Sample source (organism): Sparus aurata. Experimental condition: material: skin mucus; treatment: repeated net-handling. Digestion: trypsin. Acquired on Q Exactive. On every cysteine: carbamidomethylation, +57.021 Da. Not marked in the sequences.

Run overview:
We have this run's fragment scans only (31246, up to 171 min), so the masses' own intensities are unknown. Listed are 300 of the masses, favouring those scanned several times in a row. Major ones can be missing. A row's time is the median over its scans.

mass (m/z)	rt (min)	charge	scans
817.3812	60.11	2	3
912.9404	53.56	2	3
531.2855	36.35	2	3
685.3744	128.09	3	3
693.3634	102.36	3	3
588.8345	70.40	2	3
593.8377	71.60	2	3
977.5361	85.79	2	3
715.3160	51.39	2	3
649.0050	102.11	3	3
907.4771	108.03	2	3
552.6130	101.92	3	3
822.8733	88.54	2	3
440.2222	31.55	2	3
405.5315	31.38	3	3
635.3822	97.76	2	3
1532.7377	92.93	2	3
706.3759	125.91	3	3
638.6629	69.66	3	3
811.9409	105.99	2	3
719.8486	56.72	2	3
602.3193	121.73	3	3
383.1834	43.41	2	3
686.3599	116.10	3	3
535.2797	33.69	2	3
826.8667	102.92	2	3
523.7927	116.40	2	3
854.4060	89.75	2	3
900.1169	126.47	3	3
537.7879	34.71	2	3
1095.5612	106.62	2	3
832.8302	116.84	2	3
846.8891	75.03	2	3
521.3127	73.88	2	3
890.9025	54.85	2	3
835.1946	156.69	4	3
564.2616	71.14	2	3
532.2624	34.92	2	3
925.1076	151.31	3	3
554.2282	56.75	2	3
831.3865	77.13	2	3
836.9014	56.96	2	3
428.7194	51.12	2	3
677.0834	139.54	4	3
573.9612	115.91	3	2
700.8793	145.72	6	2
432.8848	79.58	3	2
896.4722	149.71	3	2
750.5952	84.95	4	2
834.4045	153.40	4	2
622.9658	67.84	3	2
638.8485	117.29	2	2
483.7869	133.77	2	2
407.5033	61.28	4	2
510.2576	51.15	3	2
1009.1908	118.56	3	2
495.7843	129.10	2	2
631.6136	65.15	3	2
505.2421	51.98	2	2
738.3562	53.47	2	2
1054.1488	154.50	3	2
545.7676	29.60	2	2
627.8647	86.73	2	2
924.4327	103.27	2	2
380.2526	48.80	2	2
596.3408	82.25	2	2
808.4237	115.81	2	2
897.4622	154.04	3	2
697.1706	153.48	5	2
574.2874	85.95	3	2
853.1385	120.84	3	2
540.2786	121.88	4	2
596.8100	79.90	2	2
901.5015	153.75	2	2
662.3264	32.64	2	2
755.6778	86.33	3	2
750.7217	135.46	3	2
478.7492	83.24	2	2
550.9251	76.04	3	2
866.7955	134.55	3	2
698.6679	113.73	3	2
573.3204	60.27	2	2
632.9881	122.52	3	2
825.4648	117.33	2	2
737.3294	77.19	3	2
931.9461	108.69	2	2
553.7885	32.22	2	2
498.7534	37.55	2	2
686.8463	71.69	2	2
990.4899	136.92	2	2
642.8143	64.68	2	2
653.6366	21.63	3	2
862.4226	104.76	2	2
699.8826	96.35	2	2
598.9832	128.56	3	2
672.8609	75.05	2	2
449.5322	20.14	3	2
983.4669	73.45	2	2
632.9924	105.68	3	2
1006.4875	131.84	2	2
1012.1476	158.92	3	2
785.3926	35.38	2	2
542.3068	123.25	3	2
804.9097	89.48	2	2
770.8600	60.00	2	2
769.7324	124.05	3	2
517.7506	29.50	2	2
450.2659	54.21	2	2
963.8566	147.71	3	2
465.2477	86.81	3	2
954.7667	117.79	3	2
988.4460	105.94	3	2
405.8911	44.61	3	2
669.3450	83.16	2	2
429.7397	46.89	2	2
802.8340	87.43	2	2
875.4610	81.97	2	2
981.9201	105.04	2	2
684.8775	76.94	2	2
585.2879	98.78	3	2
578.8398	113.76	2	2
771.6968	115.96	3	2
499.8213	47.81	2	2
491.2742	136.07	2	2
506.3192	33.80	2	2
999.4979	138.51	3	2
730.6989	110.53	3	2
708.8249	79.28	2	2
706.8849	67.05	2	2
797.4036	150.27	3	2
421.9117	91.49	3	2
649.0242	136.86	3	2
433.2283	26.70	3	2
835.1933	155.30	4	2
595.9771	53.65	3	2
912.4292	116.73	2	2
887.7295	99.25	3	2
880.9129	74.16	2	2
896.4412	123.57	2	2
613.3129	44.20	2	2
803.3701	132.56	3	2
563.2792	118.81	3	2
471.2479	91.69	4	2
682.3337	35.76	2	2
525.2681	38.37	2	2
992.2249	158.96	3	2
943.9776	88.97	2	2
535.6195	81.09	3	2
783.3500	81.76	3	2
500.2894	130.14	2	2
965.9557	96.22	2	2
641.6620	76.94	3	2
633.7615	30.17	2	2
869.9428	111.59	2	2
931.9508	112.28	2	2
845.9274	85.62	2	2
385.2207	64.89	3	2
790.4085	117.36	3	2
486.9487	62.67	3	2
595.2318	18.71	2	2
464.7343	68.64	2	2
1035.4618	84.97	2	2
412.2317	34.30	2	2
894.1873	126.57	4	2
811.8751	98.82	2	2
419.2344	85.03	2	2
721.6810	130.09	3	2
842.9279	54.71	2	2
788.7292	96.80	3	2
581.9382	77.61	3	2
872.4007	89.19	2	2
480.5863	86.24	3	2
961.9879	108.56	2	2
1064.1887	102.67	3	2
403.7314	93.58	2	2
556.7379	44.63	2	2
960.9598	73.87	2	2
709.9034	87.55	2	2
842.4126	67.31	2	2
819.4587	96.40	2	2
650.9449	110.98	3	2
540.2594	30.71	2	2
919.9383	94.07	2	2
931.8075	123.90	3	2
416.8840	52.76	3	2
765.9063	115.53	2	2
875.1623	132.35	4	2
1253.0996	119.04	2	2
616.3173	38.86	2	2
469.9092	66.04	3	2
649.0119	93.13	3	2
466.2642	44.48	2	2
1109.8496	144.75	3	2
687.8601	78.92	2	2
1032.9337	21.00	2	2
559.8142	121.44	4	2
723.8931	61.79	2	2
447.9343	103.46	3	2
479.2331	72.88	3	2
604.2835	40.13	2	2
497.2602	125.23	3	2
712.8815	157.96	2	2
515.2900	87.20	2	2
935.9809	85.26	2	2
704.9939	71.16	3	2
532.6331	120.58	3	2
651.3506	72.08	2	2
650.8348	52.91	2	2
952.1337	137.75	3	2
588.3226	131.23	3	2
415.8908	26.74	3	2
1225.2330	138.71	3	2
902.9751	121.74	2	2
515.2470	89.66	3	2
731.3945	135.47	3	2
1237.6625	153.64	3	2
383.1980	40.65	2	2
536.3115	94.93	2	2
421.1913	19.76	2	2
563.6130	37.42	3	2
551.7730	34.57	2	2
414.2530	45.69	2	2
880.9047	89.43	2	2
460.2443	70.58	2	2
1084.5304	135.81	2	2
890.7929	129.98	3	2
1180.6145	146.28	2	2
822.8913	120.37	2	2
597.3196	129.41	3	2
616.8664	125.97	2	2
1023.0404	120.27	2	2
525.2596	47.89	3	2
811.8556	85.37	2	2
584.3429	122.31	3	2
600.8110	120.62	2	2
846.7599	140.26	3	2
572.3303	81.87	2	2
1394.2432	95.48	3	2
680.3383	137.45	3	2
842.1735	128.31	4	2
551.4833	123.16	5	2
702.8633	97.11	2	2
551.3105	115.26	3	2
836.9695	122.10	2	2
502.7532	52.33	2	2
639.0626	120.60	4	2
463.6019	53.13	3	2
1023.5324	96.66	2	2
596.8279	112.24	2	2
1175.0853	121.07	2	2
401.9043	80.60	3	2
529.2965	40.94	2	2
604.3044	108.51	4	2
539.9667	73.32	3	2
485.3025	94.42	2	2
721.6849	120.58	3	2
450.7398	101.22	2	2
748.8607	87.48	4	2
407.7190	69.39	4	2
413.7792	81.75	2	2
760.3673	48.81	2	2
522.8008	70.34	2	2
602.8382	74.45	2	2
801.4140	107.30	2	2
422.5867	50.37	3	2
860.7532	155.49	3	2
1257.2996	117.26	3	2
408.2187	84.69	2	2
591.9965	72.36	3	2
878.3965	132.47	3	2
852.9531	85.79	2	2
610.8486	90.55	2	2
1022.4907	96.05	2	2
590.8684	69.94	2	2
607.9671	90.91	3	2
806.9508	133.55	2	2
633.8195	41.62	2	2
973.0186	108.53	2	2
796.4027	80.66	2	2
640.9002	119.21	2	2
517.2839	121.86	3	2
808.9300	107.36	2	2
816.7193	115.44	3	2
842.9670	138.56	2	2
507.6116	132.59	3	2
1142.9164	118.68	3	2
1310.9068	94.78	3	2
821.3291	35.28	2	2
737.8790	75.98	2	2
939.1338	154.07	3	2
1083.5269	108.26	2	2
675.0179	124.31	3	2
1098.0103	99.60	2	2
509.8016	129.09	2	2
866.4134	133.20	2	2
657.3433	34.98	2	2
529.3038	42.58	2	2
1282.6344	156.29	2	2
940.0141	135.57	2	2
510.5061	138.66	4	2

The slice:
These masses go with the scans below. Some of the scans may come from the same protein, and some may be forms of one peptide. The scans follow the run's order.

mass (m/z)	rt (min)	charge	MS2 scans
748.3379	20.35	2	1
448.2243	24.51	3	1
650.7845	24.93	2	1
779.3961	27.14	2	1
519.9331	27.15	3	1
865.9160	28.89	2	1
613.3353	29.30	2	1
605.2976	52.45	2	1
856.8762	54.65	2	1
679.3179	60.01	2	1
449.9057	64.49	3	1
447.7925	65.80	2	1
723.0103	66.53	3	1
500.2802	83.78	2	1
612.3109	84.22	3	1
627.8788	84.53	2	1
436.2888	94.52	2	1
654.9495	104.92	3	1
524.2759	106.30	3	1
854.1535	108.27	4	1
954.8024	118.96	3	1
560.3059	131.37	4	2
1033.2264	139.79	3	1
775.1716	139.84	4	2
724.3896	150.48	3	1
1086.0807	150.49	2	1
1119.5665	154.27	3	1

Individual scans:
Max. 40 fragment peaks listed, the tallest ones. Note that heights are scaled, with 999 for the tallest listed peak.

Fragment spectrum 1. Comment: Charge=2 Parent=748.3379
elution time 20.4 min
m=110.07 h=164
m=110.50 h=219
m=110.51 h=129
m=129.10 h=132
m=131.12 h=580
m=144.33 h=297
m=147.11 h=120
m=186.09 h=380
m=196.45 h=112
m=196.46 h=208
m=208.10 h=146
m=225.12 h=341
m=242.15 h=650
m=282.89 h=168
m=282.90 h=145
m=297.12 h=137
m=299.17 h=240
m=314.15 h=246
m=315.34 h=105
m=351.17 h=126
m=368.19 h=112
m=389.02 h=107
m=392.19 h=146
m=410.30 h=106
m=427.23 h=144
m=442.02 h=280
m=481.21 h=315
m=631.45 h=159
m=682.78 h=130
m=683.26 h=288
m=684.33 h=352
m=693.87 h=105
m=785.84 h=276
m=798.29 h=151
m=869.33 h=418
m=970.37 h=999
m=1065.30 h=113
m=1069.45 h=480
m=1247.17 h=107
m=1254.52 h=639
Call: LQGQVTADSDCSSK
Reliability: 99%
Ion assignments: 129.10 y1-H2O; 147.11 y1; 186.09 int(QG); 225.12 b2-NH3; 242.15 b2; 299.17 b3; 314.15 int(QGQ); 427.23 b4; 481.21 y4; 682.78 y13-H2O^2; 683.26 y6; 798.29 y7; 869.33 y8; 970.37 y9; 1069.45 y10; 1254.52 y12

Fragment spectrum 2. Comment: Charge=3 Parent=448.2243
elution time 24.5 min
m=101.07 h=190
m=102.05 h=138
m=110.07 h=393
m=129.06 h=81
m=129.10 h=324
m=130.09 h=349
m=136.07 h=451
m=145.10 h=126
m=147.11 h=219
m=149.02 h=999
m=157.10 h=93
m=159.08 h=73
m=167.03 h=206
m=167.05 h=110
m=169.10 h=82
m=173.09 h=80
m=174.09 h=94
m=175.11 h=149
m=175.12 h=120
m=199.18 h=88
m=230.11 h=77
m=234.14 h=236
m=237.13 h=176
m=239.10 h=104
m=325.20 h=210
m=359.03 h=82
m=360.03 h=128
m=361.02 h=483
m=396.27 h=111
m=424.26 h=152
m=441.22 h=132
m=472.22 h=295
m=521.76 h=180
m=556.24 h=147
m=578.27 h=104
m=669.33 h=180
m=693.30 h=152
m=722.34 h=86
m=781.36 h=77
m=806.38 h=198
Call: NSVVHLDSQESK
Reliability: 99%
Ion assignments: 101.07 Q immonium; 102.05 E immonium; 110.07 H immonium; 129.10 y1-H2O; 130.09 y1-NH3; 147.11 y1; 173.09 y3-H2O^2; 174.09 a2; 234.14 y2; 472.22 y8^2; 521.76 y9^2; 578.27 y5; 693.30 y6; 806.38 y7

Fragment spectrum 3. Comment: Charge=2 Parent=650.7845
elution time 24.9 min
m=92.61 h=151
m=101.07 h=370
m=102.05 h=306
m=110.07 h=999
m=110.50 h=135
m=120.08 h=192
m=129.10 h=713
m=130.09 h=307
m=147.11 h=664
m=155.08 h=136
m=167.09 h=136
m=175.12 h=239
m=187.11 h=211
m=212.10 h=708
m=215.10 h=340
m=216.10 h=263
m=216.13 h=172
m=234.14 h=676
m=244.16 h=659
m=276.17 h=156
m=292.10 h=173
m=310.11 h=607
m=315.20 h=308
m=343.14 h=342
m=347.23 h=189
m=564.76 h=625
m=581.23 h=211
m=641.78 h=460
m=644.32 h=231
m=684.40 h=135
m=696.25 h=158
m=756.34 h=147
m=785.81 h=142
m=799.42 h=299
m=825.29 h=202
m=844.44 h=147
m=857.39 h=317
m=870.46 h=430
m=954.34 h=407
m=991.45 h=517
Call: DGHGDVDEELSK
Reliability: 99%
Ion assignments: 102.05 E immonium; 110.07 H immonium; 129.10 y1-H2O; 130.09 y1-NH3; 147.11 y1; 216.13 y2-H2O; 234.14 y2; 292.10 b3-H2O; 310.11 b3; 347.23 y3; 564.76 y10^2; 581.23 b6; 641.78 precursor-H2O^2; 696.25 b7; 825.29 b8; 954.34 b9; 991.45 y9
Likely also present: VDSQADAAQVAPK [z=2] - 215.10 b2; 244.16 y2; 315.20 y3; 684.40 y7; 799.42 y8; 870.46 y9

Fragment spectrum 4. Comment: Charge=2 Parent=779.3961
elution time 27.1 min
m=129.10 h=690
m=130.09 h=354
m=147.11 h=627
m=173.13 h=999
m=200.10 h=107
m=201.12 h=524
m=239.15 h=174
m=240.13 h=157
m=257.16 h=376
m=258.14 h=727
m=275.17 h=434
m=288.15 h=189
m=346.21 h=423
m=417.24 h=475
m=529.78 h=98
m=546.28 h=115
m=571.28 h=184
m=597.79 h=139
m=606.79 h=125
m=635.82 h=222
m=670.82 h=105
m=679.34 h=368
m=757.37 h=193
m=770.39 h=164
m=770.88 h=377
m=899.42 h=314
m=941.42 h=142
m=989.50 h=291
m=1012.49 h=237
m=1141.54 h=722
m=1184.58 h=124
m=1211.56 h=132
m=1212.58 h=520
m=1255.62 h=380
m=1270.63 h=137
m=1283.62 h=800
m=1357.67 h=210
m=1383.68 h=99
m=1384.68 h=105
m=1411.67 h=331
Call: TVSPDRNELEAAQK
Reliability: 99%
Ion assignments: 129.10 y1-H2O; 130.09 y1-NH3; 147.11 y1; 173.13 a2; 200.10 int(AQ); 201.12 b2; 257.16 y2-H2O; 258.14 y2-NH3; 275.17 y2; 288.15 b3; 346.21 y3; 417.24 y4; 529.78 y9^2; 546.28 y5; 571.28 b10^2; 597.79 b11-H2O^2; 606.79 b11^2; 635.82 y11^2; 670.82 y12-NH3^2; 679.34 y12^2; 770.88 precursor-NH3^2; 899.42 b8; 1012.49 b9; 1141.54 b10; 1184.58 a11; 1212.58 b11; 1255.62 a12; 1270.63 y11; 1283.62 b12; 1357.67 y12; 1383.68 a13; 1384.68 a13 iso1; 1411.67 b13

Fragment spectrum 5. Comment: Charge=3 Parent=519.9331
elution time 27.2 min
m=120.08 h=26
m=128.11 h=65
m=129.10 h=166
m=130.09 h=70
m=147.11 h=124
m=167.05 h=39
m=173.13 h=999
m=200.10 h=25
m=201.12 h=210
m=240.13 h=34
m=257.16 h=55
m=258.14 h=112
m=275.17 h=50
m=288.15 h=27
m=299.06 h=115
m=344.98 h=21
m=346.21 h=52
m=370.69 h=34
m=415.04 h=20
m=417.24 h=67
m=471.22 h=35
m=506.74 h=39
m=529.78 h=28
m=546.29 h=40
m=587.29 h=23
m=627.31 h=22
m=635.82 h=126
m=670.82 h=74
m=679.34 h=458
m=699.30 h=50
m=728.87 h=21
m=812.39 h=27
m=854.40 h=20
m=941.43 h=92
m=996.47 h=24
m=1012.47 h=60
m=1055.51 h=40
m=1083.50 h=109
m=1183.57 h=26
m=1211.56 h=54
The same neutral mass as scan 4, at another charge and at about the same time. The peaks in common include that scan's y1, y2, y3, y4, y5, y9^2, y11^2 and y12^2.
Call: TVSPDRNELEAAQK
Reliability: 99%
Ion assignments: 129.10 y1-H2O; 130.09 y1-NH3; 147.11 y1; 173.13 a2; 200.10 int(AQ); 201.12 b2; 257.16 y2-H2O; 258.14 y2-NH3; 275.17 y2; 288.15 b3; 346.21 y3; 417.24 y4; 529.78 y9^2; 546.29 y5; 587.29 y10^2; 627.31 y11-NH3^2; 635.82 y11^2; 670.82 y12-NH3^2; 679.34 y12^2; 728.87 y13^2

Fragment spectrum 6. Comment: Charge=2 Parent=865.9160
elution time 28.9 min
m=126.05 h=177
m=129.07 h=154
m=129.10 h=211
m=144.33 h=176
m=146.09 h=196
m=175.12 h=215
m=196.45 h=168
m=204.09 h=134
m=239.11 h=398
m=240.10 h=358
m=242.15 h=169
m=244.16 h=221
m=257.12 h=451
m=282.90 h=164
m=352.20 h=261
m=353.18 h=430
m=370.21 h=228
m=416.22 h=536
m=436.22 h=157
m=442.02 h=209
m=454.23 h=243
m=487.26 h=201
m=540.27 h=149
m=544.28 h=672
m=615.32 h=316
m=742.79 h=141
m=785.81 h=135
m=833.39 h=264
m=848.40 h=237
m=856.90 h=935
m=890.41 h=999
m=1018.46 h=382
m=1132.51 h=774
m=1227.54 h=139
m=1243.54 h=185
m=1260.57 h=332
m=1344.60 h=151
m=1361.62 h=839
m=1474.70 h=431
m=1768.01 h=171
Call: QQLTQNQGSMAGAGPSR
Reliability: 99%
Ion assignments: 129.07 int(AG); 175.12 y1; 239.11 b2-H2O; 240.10 b2-NH3; 242.15 int(QL); 257.12 b2; 352.20 b3-H2O; 353.18 b3-NH3; 370.21 b3; 416.22 y4; 454.23 b4-NH3; 487.26 y5; 544.28 y6; 615.32 y7; 833.39 y9; 856.90 precursor-H2O^2; 890.41 y10; 1018.46 y11; 1132.51 y12; 1227.54 b12-NH3; 1243.54 y13-NH3; 1260.57 y13; 1344.60 y14-NH3; 1361.62 y14; 1474.70 y15

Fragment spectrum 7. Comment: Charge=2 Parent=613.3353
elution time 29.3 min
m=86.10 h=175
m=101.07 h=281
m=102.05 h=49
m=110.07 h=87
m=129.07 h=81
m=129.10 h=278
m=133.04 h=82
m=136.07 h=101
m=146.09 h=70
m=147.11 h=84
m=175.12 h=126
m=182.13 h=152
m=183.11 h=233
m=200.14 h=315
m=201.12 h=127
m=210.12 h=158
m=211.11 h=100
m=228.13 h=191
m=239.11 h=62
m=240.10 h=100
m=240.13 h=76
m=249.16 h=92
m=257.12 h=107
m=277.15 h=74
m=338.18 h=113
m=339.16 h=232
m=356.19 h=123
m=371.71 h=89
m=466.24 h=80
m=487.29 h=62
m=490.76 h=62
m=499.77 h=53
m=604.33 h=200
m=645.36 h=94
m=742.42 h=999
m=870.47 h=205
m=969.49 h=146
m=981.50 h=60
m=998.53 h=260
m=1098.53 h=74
Call: QVQQPSAAQLR
Reliability: 99%
Ion assignments: 86.10 L/I immonium; 101.07 a1; 175.12 y1; 200.14 a2; 210.12 b2-H2O; 211.11 b2-NH3; 228.13 b2; 257.12 int(QQ); 338.18 b3-H2O; 339.16 b3-NH3; 356.19 b3; 371.71 y7^2; 466.24 b4-H2O; 487.29 y4; 490.76 y9-H2O^2; 499.77 y9^2; 604.33 precursor-H2O^2; 645.36 y6; 742.42 y7; 870.47 y8; 981.50 y9-NH3; 998.53 y9

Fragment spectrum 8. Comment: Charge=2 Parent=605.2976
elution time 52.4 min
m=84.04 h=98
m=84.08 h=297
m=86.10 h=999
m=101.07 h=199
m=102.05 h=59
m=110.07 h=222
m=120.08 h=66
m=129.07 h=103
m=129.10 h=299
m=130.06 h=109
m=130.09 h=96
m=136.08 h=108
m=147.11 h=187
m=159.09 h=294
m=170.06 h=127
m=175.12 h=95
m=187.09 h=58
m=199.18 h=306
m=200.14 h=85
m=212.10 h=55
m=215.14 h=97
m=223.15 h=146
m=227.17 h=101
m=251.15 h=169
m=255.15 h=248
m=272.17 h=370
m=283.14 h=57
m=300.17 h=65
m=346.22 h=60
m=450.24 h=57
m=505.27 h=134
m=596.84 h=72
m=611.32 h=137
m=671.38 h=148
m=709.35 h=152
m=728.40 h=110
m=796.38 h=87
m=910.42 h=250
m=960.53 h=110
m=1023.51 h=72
Call: WLNSPNSYTK
Reliability: 99%
Ion assignments: 84.08 K-NH3 immonium; 86.10 L/I immonium; 129.10 y1-H2O; 130.09 y1-NH3; 136.08 Y immonium; 147.11 y1; 159.09 W immonium; 212.10 int(PN); 272.17 a2; 300.17 b2; 709.35 y6; 796.38 y7; 910.42 y8; 1023.51 y9

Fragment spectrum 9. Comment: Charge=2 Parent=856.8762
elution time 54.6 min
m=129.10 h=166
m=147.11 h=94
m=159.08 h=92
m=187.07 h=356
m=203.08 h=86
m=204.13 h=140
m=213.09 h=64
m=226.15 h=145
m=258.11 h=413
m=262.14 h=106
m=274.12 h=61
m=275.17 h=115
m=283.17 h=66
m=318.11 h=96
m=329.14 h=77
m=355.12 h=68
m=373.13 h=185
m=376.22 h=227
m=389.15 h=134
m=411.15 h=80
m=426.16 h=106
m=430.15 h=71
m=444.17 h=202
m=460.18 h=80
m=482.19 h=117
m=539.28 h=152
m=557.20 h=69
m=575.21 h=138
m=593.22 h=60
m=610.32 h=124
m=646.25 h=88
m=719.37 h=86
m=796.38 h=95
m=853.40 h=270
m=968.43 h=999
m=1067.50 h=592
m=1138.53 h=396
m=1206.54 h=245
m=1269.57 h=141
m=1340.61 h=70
Call: GEADAMAVDGGEAYTAGK
Reliability: 99%
Ion assignments: 129.10 y1-H2O; 147.11 y1; 159.08 a2; 187.07 b2; 203.08 int(AM); 204.13 y2; 258.11 b3; 274.12 int(AMA); 275.17 y3; 318.11 int(DAM); 329.14 int(VDGG); 355.12 b4-H2O; 373.13 b4; 376.22 y4; 389.15 int(ADAM); 426.16 b5-H2O; 444.17 b5; 539.28 y5; 557.20 b6-H2O; 575.21 b6; 610.32 y6; 646.25 b7; 796.38 y8; 853.40 y9; 968.43 y10; 1067.50 y11; 1138.53 y12; 1269.57 y13; 1340.61 y14

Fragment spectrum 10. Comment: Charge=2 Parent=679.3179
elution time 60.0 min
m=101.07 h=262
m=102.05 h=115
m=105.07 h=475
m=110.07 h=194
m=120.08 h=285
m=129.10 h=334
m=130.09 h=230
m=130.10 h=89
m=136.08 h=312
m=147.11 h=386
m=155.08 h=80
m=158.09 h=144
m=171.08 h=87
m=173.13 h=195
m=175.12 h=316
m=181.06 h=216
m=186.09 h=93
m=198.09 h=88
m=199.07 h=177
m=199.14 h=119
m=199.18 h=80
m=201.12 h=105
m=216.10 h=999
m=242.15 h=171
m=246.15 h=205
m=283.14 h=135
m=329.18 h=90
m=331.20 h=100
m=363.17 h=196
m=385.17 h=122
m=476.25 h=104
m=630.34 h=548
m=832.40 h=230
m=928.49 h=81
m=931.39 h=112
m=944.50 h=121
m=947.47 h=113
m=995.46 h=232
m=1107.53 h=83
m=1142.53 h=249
Call: SQFYSDPTDAVK
Reliability: 90%
Ion assignments: 101.07 Q immonium; 120.08 F immonium; 129.10 y1-H2O; 130.09 y1-NH3; 136.08 Y immonium; 147.11 y1; 198.09 b2-H2O; 199.07 b2-NH3; 216.10 b2; 363.17 b3; 385.17 int(PTDA); 630.34 y6; 832.40 y8; 995.46 y9; 1142.53 y10

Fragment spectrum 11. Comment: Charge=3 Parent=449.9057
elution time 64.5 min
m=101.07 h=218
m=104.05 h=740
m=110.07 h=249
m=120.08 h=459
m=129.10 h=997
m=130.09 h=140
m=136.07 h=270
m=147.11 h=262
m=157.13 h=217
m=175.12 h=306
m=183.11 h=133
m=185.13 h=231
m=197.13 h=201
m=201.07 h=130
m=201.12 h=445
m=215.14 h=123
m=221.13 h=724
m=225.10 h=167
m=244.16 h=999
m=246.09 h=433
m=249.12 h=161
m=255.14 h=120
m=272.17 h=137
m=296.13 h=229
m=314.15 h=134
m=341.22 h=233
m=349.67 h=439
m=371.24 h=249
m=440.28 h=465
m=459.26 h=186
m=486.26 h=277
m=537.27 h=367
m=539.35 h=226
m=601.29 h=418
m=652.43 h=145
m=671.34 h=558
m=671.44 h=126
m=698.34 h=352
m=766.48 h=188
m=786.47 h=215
Call: SHALAGIPDDVPR
Reliability: 99%
Ion assignments: 110.07 H immonium; 175.12 y1; 225.10 b2; 255.14 y2-NH3; 272.17 y2; 296.13 b3; 349.67 y6^2; 371.24 y3; 486.26 y4; 537.27 b6; 601.29 y5; 698.34 y6

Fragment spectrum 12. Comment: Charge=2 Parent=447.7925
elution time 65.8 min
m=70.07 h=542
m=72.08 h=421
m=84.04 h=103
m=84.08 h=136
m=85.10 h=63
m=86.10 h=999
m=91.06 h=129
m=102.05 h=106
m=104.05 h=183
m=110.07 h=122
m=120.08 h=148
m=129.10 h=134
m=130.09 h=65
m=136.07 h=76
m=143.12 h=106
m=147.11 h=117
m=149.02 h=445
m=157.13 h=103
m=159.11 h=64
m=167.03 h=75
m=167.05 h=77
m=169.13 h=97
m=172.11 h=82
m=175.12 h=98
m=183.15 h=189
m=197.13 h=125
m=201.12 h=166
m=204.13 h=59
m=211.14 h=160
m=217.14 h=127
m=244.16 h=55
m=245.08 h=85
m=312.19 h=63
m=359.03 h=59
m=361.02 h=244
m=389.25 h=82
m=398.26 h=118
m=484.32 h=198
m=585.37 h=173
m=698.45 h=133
Call: VPLTPVLR
Reliability: 99%
Ion assignments: 70.07 P immonium; 72.08 V immonium; 86.10 L/I immonium; 169.13 a2; 175.12 y1; 183.15 int(PL-CO); 197.13 b2; 211.14 int(PL); 312.19 int(PLT); 389.25 y7-H2O^2; 398.26 y7^2; 484.32 y4; 585.37 y5; 698.45 y6

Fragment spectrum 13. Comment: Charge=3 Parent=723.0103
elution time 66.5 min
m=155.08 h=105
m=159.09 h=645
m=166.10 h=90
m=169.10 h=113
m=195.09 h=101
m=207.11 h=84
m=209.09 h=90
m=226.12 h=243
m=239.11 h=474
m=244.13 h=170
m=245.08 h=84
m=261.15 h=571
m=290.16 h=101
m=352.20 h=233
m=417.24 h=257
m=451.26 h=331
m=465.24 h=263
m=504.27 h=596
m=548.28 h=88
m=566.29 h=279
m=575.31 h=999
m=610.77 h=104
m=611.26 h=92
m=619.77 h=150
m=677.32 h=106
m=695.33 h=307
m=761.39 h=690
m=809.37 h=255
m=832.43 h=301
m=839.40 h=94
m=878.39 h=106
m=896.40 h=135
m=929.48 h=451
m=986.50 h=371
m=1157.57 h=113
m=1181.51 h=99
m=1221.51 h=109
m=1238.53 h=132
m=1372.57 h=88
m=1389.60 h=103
Call: HTIVDENSNGNGPAWASGVNK
Reliability: 99%
Ion assignments: 155.08 int(GP); 159.09 W immonium; 169.10 int(PA); 226.12 int(GPA); 239.11 b2; 244.13 y2-NH3; 245.08 int(DE); 261.15 y2; 352.20 b3; 417.24 y4; 451.26 b4; 465.24 y9^2; 504.27 y5; 548.28 b5-H2O; 566.29 b5; 575.31 y6; 610.77 b12-H2O^2; 611.26 b12-NH3^2; 619.77 b12^2; 677.32 b6-H2O; 695.33 b6; 761.39 y7; 809.37 b7; 832.43 y8; 878.39 b8-H2O; 896.40 b8; 929.48 y9; 986.50 y10; 1157.57 y12; 1181.51 b11; 1221.51 b12-NH3; 1238.53 b12; 1389.60 b14-NH3

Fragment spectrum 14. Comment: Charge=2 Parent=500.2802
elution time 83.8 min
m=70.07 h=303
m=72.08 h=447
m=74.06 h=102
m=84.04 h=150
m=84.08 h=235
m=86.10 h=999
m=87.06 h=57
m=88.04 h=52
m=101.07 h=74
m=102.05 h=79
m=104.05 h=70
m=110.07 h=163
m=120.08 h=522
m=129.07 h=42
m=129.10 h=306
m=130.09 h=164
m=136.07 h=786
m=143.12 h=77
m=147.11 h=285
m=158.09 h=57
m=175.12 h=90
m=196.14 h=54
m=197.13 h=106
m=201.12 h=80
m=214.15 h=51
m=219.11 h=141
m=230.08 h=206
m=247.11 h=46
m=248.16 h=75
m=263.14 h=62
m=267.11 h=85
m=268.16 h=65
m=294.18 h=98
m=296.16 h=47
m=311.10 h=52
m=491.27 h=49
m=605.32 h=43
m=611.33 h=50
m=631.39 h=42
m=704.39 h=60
Call: QLFSYITK
Reliability: 90%
Ion assignments: 74.06 T immonium; 84.04 Q-NH3 immonium; 84.08 K-NH3 immonium; 86.10 L/I immonium; 101.07 a1; 120.08 F immonium; 129.10 y1-H2O; 130.09 y1-NH3; 136.07 Y immonium; 147.11 y1; 214.15 a2; 248.16 y2; 491.27 precursor-H2O^2; 611.33 y5

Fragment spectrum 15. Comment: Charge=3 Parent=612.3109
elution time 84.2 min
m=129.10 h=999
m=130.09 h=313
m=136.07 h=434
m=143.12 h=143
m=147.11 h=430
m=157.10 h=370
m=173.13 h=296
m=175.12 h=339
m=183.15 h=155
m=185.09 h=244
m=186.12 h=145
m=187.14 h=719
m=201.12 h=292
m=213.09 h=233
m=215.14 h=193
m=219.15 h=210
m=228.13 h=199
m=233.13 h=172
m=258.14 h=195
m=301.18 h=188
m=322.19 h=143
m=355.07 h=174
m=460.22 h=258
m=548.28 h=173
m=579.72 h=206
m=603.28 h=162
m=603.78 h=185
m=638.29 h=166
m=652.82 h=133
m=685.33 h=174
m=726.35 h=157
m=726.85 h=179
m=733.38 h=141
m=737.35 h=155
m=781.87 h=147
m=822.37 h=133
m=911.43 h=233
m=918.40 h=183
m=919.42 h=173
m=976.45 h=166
Call: GVVQFVTQYQHSSAQR
Reliability: 99%
Ion assignments: 129.10 a2; 136.07 Y immonium; 157.10 b2; 175.12 y1; 548.28 y5; 603.28 y10^2; 603.78 y10^2 iso1; 652.82 y11^2; 685.33 y6; 726.35 y12^2; 726.85 y12^2 iso1; 781.87 y13-NH3^2; 976.45 y8

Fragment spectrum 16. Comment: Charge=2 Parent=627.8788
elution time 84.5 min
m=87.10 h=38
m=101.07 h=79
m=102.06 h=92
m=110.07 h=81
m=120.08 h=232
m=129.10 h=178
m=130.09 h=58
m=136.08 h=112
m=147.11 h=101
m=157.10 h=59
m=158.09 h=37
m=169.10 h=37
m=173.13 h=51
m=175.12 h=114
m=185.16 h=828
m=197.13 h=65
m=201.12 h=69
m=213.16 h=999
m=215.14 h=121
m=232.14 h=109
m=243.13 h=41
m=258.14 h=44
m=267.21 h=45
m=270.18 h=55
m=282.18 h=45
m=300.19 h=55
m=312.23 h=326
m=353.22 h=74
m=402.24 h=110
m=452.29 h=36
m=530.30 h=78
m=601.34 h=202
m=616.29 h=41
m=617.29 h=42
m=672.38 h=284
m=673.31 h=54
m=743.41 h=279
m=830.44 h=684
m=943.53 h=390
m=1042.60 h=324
Call: VIVLSAAAQGIGR
Reliability: 99%
Ion assignments: 101.07 Q immonium; 158.09 y1-NH3; 173.13 int(LS-CO); 175.12 y1; 185.16 a2; 201.12 int(LS); 213.16 b2; 232.14 y2; 282.18 int(VLS-H2O); 300.19 int(VLS); 312.23 b3; 402.24 y4; 530.30 y5; 601.34 y6; 672.38 y7; 743.41 y8; 830.44 y9; 943.53 y10; 1042.60 y11

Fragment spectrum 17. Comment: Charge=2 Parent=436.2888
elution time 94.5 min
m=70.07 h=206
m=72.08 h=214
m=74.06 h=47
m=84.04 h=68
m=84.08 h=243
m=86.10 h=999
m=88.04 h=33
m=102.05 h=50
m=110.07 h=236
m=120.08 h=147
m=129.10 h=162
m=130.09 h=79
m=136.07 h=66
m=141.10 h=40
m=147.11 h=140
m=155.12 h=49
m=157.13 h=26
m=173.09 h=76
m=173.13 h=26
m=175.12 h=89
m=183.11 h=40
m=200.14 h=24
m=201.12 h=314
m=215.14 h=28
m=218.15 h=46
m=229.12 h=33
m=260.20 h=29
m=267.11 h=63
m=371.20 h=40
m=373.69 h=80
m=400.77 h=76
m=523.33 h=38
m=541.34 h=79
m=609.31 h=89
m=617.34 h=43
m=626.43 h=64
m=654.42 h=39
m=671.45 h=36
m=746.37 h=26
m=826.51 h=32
Call: GLRLTIAK
Reliability: 90%
Ion assignments: 74.06 T immonium; 84.08 K-NH3 immonium; 86.10 L/I immonium; 129.10 y1-H2O; 130.09 y1-NH3; 147.11 y1; 200.14 y2-H2O; 201.12 y2-NH3; 215.14 int(LT); 218.15 y2; 523.33 b5-H2O; 541.34 b5; 626.43 a6; 654.42 b6

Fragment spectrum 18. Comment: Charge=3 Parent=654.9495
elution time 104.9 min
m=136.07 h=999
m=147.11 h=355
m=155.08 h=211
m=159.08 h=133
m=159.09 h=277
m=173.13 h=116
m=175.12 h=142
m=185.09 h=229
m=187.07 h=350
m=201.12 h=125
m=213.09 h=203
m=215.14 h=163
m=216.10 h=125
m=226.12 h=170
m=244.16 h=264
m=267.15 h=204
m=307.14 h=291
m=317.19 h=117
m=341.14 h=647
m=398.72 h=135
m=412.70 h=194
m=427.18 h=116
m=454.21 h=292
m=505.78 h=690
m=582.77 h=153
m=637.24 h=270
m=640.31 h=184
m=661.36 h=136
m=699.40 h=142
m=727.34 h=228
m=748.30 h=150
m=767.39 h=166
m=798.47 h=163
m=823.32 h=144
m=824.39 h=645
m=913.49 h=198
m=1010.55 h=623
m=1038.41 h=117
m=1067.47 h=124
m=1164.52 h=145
Call: FFSEGCAPGADPSSVFCK
Reliability: 90%
Ion assignments: 147.11 y1; 226.12 int(APG); 267.15 a2; 307.14 y2; 341.14 int(PGAD); 412.70 y7^2; 454.21 y3; 582.77 y11^2; 640.31 y5; 727.34 y6; 824.39 y7; 1067.47 y10; 1164.52 y11

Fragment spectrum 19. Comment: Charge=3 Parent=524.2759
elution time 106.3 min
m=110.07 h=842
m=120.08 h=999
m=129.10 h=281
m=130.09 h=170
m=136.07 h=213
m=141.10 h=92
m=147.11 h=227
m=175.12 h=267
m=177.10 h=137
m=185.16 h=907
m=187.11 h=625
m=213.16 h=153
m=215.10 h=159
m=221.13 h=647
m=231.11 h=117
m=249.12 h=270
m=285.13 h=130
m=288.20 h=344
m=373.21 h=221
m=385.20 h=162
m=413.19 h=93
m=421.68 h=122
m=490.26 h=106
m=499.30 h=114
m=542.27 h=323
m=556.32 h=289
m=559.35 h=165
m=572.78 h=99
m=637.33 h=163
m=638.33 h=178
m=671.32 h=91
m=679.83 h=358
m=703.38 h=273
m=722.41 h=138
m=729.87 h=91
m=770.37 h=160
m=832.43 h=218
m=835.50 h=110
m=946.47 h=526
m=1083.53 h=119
Call: LVGAFHNEFGPLNR
Reliability: 99%
Ion assignments: 110.07 H immonium; 120.08 F immonium; 175.12 y1; 185.16 a2; 213.16 b2; 285.13 int(FH); 413.19 int(GAFH); 499.30 y4; 542.27 y9^2; 556.32 y5; 671.32 y12-NH3^2; 679.83 y12^2; 703.38 y6; 832.43 y7; 946.47 y8; 1083.53 y9

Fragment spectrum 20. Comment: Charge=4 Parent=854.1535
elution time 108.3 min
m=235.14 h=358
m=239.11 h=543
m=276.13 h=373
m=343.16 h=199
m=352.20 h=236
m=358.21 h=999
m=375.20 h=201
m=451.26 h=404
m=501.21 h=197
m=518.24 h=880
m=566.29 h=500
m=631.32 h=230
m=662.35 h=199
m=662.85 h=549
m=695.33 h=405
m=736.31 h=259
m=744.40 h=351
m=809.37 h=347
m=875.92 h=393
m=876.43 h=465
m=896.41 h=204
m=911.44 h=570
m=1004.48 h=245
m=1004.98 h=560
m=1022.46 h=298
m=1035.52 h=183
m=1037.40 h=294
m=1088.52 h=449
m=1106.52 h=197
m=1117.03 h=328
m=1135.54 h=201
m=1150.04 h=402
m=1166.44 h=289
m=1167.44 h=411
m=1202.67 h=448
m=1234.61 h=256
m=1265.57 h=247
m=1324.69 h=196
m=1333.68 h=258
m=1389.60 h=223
Against scan 13, the neutral mass is about 1246.58 Da heavier. Recurring here: that scan's b2, b3, b4, b5, b6, b7 and b8. Moved by the same mass, divided by the ion's charge: scan 13's y9^2 to 1088.52 (y19^2 here).
Call: HTIVDENSNGNGPAWASGVNKDDYQLICPNK
Reliability: 99%
Ion assignments: 239.11 b2; 352.20 b3; 358.21 y3; 451.26 b4; 501.21 y4-NH3; 518.24 y4; 566.29 b5; 631.32 y5; 695.33 b6; 744.40 y6; 809.37 b7; 875.92 y15^2; 896.41 b8; 911.44 y16^2; 1004.48 y17^2; 1004.98 y17^2 iso1; 1035.52 y8; 1088.52 y19^2; 1117.03 y20^2; 1265.57 y10; 1389.60 b14-NH3

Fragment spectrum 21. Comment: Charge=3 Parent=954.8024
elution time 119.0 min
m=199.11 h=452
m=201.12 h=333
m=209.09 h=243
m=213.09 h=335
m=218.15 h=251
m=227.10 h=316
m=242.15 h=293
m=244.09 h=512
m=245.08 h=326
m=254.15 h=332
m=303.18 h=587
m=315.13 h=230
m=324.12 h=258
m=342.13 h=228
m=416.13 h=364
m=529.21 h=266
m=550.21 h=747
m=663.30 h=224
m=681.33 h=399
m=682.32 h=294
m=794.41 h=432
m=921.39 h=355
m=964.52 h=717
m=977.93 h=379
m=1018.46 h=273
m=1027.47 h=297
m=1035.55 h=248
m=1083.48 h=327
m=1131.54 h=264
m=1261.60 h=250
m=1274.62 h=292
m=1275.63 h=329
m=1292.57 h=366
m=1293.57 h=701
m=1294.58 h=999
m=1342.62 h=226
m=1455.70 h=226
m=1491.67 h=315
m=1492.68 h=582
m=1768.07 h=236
Call: NEASLQLERDDALEENAGLLQNYTR
Reliability: 90%
Ion assignments: 242.15 int(AGL); 244.09 b2; 315.13 b3; 663.30 b12-NH3^2; 681.33 y5; 794.41 y6; 964.52 y8; 1035.55 y9; 1274.62 y22^2; 1342.62 b12; 1455.70 b13

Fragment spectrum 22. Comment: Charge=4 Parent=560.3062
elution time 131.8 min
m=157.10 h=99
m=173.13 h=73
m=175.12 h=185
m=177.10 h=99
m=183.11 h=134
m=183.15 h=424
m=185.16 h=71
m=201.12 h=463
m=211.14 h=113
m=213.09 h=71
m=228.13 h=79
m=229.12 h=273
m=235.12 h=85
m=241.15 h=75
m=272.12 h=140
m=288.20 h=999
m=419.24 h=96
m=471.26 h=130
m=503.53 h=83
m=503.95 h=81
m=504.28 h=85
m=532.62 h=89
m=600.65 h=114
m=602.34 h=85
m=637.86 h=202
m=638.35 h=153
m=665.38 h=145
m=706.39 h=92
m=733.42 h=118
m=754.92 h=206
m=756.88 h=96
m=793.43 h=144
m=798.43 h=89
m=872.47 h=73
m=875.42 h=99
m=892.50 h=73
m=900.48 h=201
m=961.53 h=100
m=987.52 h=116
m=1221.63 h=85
Call: IDPIGFSPHAAIYSIRPDIR
Reliability: 99%
Ion assignments: 175.12 y1; 183.15 int(PI-CO); 201.12 a2; 211.14 int(PI); 213.09 int(DP); 229.12 b2; 235.12 int(PH); 288.20 y2; 471.26 y12^3; 532.62 y14^3; 600.65 y16^3; 602.34 y10^2; 637.86 y11^2; 706.39 y12^2; 754.92 y13^2; 798.43 y14^2; 900.48 y16^2

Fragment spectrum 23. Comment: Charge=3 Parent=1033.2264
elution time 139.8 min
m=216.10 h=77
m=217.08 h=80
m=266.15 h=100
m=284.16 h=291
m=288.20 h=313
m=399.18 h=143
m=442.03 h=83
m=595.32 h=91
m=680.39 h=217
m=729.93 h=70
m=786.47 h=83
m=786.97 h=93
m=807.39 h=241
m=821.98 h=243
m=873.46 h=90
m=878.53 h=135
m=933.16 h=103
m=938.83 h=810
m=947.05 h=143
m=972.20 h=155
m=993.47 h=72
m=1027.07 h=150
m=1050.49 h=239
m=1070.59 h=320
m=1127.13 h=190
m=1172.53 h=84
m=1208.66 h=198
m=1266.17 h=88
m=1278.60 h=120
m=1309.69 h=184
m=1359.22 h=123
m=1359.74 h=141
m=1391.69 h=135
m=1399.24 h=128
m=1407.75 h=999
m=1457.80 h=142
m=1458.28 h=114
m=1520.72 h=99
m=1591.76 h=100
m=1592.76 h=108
Call: SPVPVSDYLSCHLALVPAHAIVTRPEIR
Reliability: 99%
Ion assignments: 266.15 b3-H2O; 284.16 b3; 288.20 y2; 399.18 int(PVSD); 680.39 y12^2; 729.93 y13^2; 786.47 y14^2; 786.97 y14^2 iso1; 821.98 y15^2; 878.53 y16^2; 938.83 y25^3; 947.05 y17^2; 1027.07 y18^2; 1070.59 y19^2; 1127.13 y20^2; 1208.66 y21^2; 1266.17 y22^2; 1309.69 y23^2; 1359.22 y24^2; 1399.24 y25-NH3^2; 1407.75 y25^2

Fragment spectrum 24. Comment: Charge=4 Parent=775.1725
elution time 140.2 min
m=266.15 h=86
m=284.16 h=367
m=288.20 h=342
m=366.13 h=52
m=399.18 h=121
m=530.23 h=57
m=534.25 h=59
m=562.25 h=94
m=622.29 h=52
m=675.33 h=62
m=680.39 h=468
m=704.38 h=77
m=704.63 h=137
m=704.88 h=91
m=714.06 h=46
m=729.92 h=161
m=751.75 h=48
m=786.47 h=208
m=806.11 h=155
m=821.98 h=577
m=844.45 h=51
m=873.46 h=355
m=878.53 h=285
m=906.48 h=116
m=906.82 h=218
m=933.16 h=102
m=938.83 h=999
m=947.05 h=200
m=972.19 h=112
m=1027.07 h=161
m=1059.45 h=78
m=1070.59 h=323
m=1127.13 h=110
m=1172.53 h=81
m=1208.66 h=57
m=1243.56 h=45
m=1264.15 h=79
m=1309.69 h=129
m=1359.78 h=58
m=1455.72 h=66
Same neutral mass as scan 23, in a different charge state and at about the same time. The peaks in common include that scan's y16^2, y17^2, y18^2, y19^2, y20^2, y21^2, y23^2 and y25^3.
Call: SPVPVSDYLSCHLALVPAHAIVTRPEIR
Reliability: 99%
Ion assignments: 266.15 b3-H2O; 284.16 b3; 288.20 y2; 366.13 int(SDY); 399.18 int(PVSD); 562.25 int(PVSDY); 675.33 int(PVSDYL); 680.39 y12^2; 704.38 y25^4; 704.63 y25^4 iso1; 704.88 y25^4 iso2; 714.06 y19^3; 729.92 y13^2; 751.75 y20^3; 786.47 y14^2; 806.11 y21^3; 821.98 y15^2; 844.45 y22^3; 873.46 y23^3; 878.53 y16^2; 906.48 y24^3; 906.82 y24^3 iso1; 938.83 y25^3; 947.05 y17^2; 1027.07 y18^2; 1070.59 y19^2; 1127.13 y20^2; 1208.66 y21^2; 1309.69 y23^2; 1359.78 y12

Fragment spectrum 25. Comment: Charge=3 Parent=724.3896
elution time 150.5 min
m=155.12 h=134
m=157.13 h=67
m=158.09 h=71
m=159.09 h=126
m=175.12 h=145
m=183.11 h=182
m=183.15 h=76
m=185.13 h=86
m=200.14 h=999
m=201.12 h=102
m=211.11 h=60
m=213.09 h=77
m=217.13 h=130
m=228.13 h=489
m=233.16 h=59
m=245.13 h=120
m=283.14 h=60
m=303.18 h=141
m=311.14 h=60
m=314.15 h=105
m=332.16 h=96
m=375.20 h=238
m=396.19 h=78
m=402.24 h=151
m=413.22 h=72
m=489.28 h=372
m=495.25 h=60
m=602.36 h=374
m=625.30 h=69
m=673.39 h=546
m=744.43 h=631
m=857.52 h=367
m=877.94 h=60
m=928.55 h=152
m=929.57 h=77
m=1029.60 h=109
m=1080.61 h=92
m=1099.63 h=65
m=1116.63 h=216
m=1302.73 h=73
Call: NIFYSPFSVSTALAALSVGAR
Reliability: 99%
Ion assignments: 157.13 int(AL-CO); 158.09 y1-NH3; 175.12 y1; 183.11 int(LS-H2O); 185.13 int(AL); 200.14 a2; 201.12 int(LS); 211.11 b2-NH3; 217.13 int(PF-CO); 228.13 b2; 245.13 int(PF); 283.14 int(FY-CO); 303.18 y3; 311.14 int(FY); 314.15 int(SPF-H2O); 332.16 int(SPF); 375.20 b3; 402.24 y4; 489.28 y5; 602.36 y6; 625.30 b5; 673.39 y7; 744.43 y8; 857.52 y9; 928.55 y10; 1029.60 y11; 1116.63 y12; 1302.73 y14

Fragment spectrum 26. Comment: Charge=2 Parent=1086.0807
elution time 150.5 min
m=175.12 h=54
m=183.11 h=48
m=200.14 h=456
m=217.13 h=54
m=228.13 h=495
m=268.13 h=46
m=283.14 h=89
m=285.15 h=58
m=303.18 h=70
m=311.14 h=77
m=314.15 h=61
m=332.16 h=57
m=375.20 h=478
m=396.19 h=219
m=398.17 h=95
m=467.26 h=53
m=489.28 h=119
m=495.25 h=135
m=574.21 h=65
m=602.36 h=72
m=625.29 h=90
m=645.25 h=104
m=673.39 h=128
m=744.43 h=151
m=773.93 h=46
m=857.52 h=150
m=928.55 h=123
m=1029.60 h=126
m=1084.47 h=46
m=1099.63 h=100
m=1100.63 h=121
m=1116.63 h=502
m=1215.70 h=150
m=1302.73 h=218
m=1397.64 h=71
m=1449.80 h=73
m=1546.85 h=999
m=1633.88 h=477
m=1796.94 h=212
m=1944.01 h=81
The same neutral mass as scan 25, at another charge and at about the same time. Shared peaks include that scan's y6, y7, y8, y9, y10, y11, y12 and y14.
Call: NIFYSPFSVSTALAALSVGAR
Reliability: 99%
Ion assignments: 175.12 y1; 200.14 a2; 228.13 b2; 283.14 int(FY-CO); 303.18 y3; 311.14 int(FY); 314.15 int(SPF-H2O); 332.16 int(SPF); 375.20 b3; 398.17 int(FYS); 489.28 y5; 602.36 y6; 625.29 b5; 673.39 y7; 744.43 y8; 773.93 y16^2; 857.52 y9; 928.55 y10; 1029.60 y11; 1116.63 y12; 1215.70 y13; 1302.73 y14; 1449.80 y15; 1546.85 y16; 1633.88 y17; 1796.94 y18; 1944.01 y19

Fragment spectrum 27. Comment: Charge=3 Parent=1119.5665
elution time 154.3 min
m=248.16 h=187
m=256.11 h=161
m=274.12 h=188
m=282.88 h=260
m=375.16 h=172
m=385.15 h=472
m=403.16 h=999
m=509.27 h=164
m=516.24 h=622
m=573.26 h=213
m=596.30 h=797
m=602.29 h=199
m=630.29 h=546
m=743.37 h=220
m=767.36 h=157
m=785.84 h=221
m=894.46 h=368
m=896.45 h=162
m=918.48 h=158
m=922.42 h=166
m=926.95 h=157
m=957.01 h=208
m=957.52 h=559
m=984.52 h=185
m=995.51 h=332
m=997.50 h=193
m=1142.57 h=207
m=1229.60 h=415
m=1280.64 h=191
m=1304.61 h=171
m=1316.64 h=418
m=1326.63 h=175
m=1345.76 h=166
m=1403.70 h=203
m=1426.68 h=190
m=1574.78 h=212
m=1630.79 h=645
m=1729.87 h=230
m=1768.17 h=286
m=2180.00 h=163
Call: [+42.0106]-SSWLGGIGSGLGQSLGQVGGSLSSFTGQISNFTK
Reliability: 90%
Ion assignments: 248.16 y2; 256.11 int(SW-H2O); 274.12 int(SW); 375.16 a3; 385.15 b3-H2O; 403.16 b3; 509.27 y4; 516.24 b4; 573.26 b5; 596.30 y5; 602.29 a6; 630.29 b6; 743.37 b7; 894.46 y8; 995.51 y9; 1142.57 y10; 1229.60 y11; 1316.64 y12; 1630.79 y16; 1729.87 y17

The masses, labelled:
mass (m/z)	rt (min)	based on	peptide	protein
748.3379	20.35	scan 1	LQGQVTADSDCSSK	TRIP11
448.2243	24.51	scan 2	NSVVHLDSQESK	NIPSNAP3B
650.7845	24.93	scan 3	DGHGDVDEELSK	ADD3
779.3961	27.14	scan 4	TVSPDRNELEAAQK	KPNB1
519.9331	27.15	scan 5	TVSPDRNELEAAQK	KPNB1
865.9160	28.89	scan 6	QQLTQNQGSMAGAGPSR	WTAP
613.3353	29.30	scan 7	QVQQPSAAQLR	WTAP
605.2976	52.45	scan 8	WLNSPNSYTK	ADD3
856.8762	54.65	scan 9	GEADAMAVDGGEAYTAGK	Serotransferrin (F2YLA1)
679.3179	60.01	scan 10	SQFYSDPTDAVK	OXCT2
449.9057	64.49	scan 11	SHALAGIPDDVPR	ADD3
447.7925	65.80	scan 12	VPLTPVLR	ATP2A3
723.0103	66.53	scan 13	HTIVDENSNGNGPAWASGVNK	Serotransferrin (F2YLA1)
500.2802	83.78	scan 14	QLFSYITK	NCAPD2
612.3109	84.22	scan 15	GVVQFVTQYQHSSAQR	SEC23B
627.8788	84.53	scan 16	VIVLSAAAQGIGR	BDH2
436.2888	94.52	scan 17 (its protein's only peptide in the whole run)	GLRLTIAK	CACNA2D4 (rests on one peptide)
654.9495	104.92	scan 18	FFSEGCAPGADPSSVFCK	Serotransferrin (F2YLA1)
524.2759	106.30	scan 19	LVGAFHNEFGPLNR	NIPSNAP3B
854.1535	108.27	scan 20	HTIVDENSNGNGPAWASGVNKDDYQLICPNK	Serotransferrin (F2YLA1)
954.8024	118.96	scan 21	NEASLQLERDDALEENAGLLQNYTR	TRIP11
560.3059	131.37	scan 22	IDPIGFSPHAAIYSIRPDIR	ADD3
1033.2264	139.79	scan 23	SPVPVSDYLSCHLALVPAHAIVTRPEIR	Serotransferrin (F2YLA1)
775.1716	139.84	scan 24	SPVPVSDYLSCHLALVPAHAIVTRPEIR	Serotransferrin (F2YLA1)
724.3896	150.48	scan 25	NIFYSPFSVSTALAALSVGAR	Thyroxine-binding globulin (A0A671VW10)
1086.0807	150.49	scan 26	NIFYSPFSVSTALAALSVGAR	Thyroxine-binding globulin (A0A671VW10)
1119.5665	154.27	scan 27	[+42.0106]-SSWLGGIGSGLGQSLGQVGGSLSSFTGQISNFTK	TRIP11

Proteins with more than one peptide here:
- Scans 1, 21 and 27: 3 peptides of Thyroid hormone receptor interactor 11 (TRIP11, A0A671X5V3). These scans cover residues 2-35, 335-359 and 1240-1253 of its 1967 residues.
- Scans 2 and 19: 2 peptides of Nipsnap homolog 3A (C. elegans) (NIPSNAP3B, A0A671TW62). These scans cover residues 183-196 and 228-239 of its 250 residues.
- Scans 3, 8, 11 and 22: 4 peptides of Adducin 3 (gamma) a (ADD3, A0A671W637). These scans cover residues 208-227, 440-449, 516-528 and 612-623 of its 684 residues.
- Scans 6 and 7: 2 peptides of Pre-mRNA-splicing regulator WTAP (WTAP, A0A671V481). These scans cover residues 99-109 and 234-250 of its 421 residues.
- Scans 9, 13, 18, 20, 23 and 24: 5 peptides of Serotransferrin (Tf, F2YLA1). These scans cover residues 386-403, 481-498 and 543-601 of its 691 residues.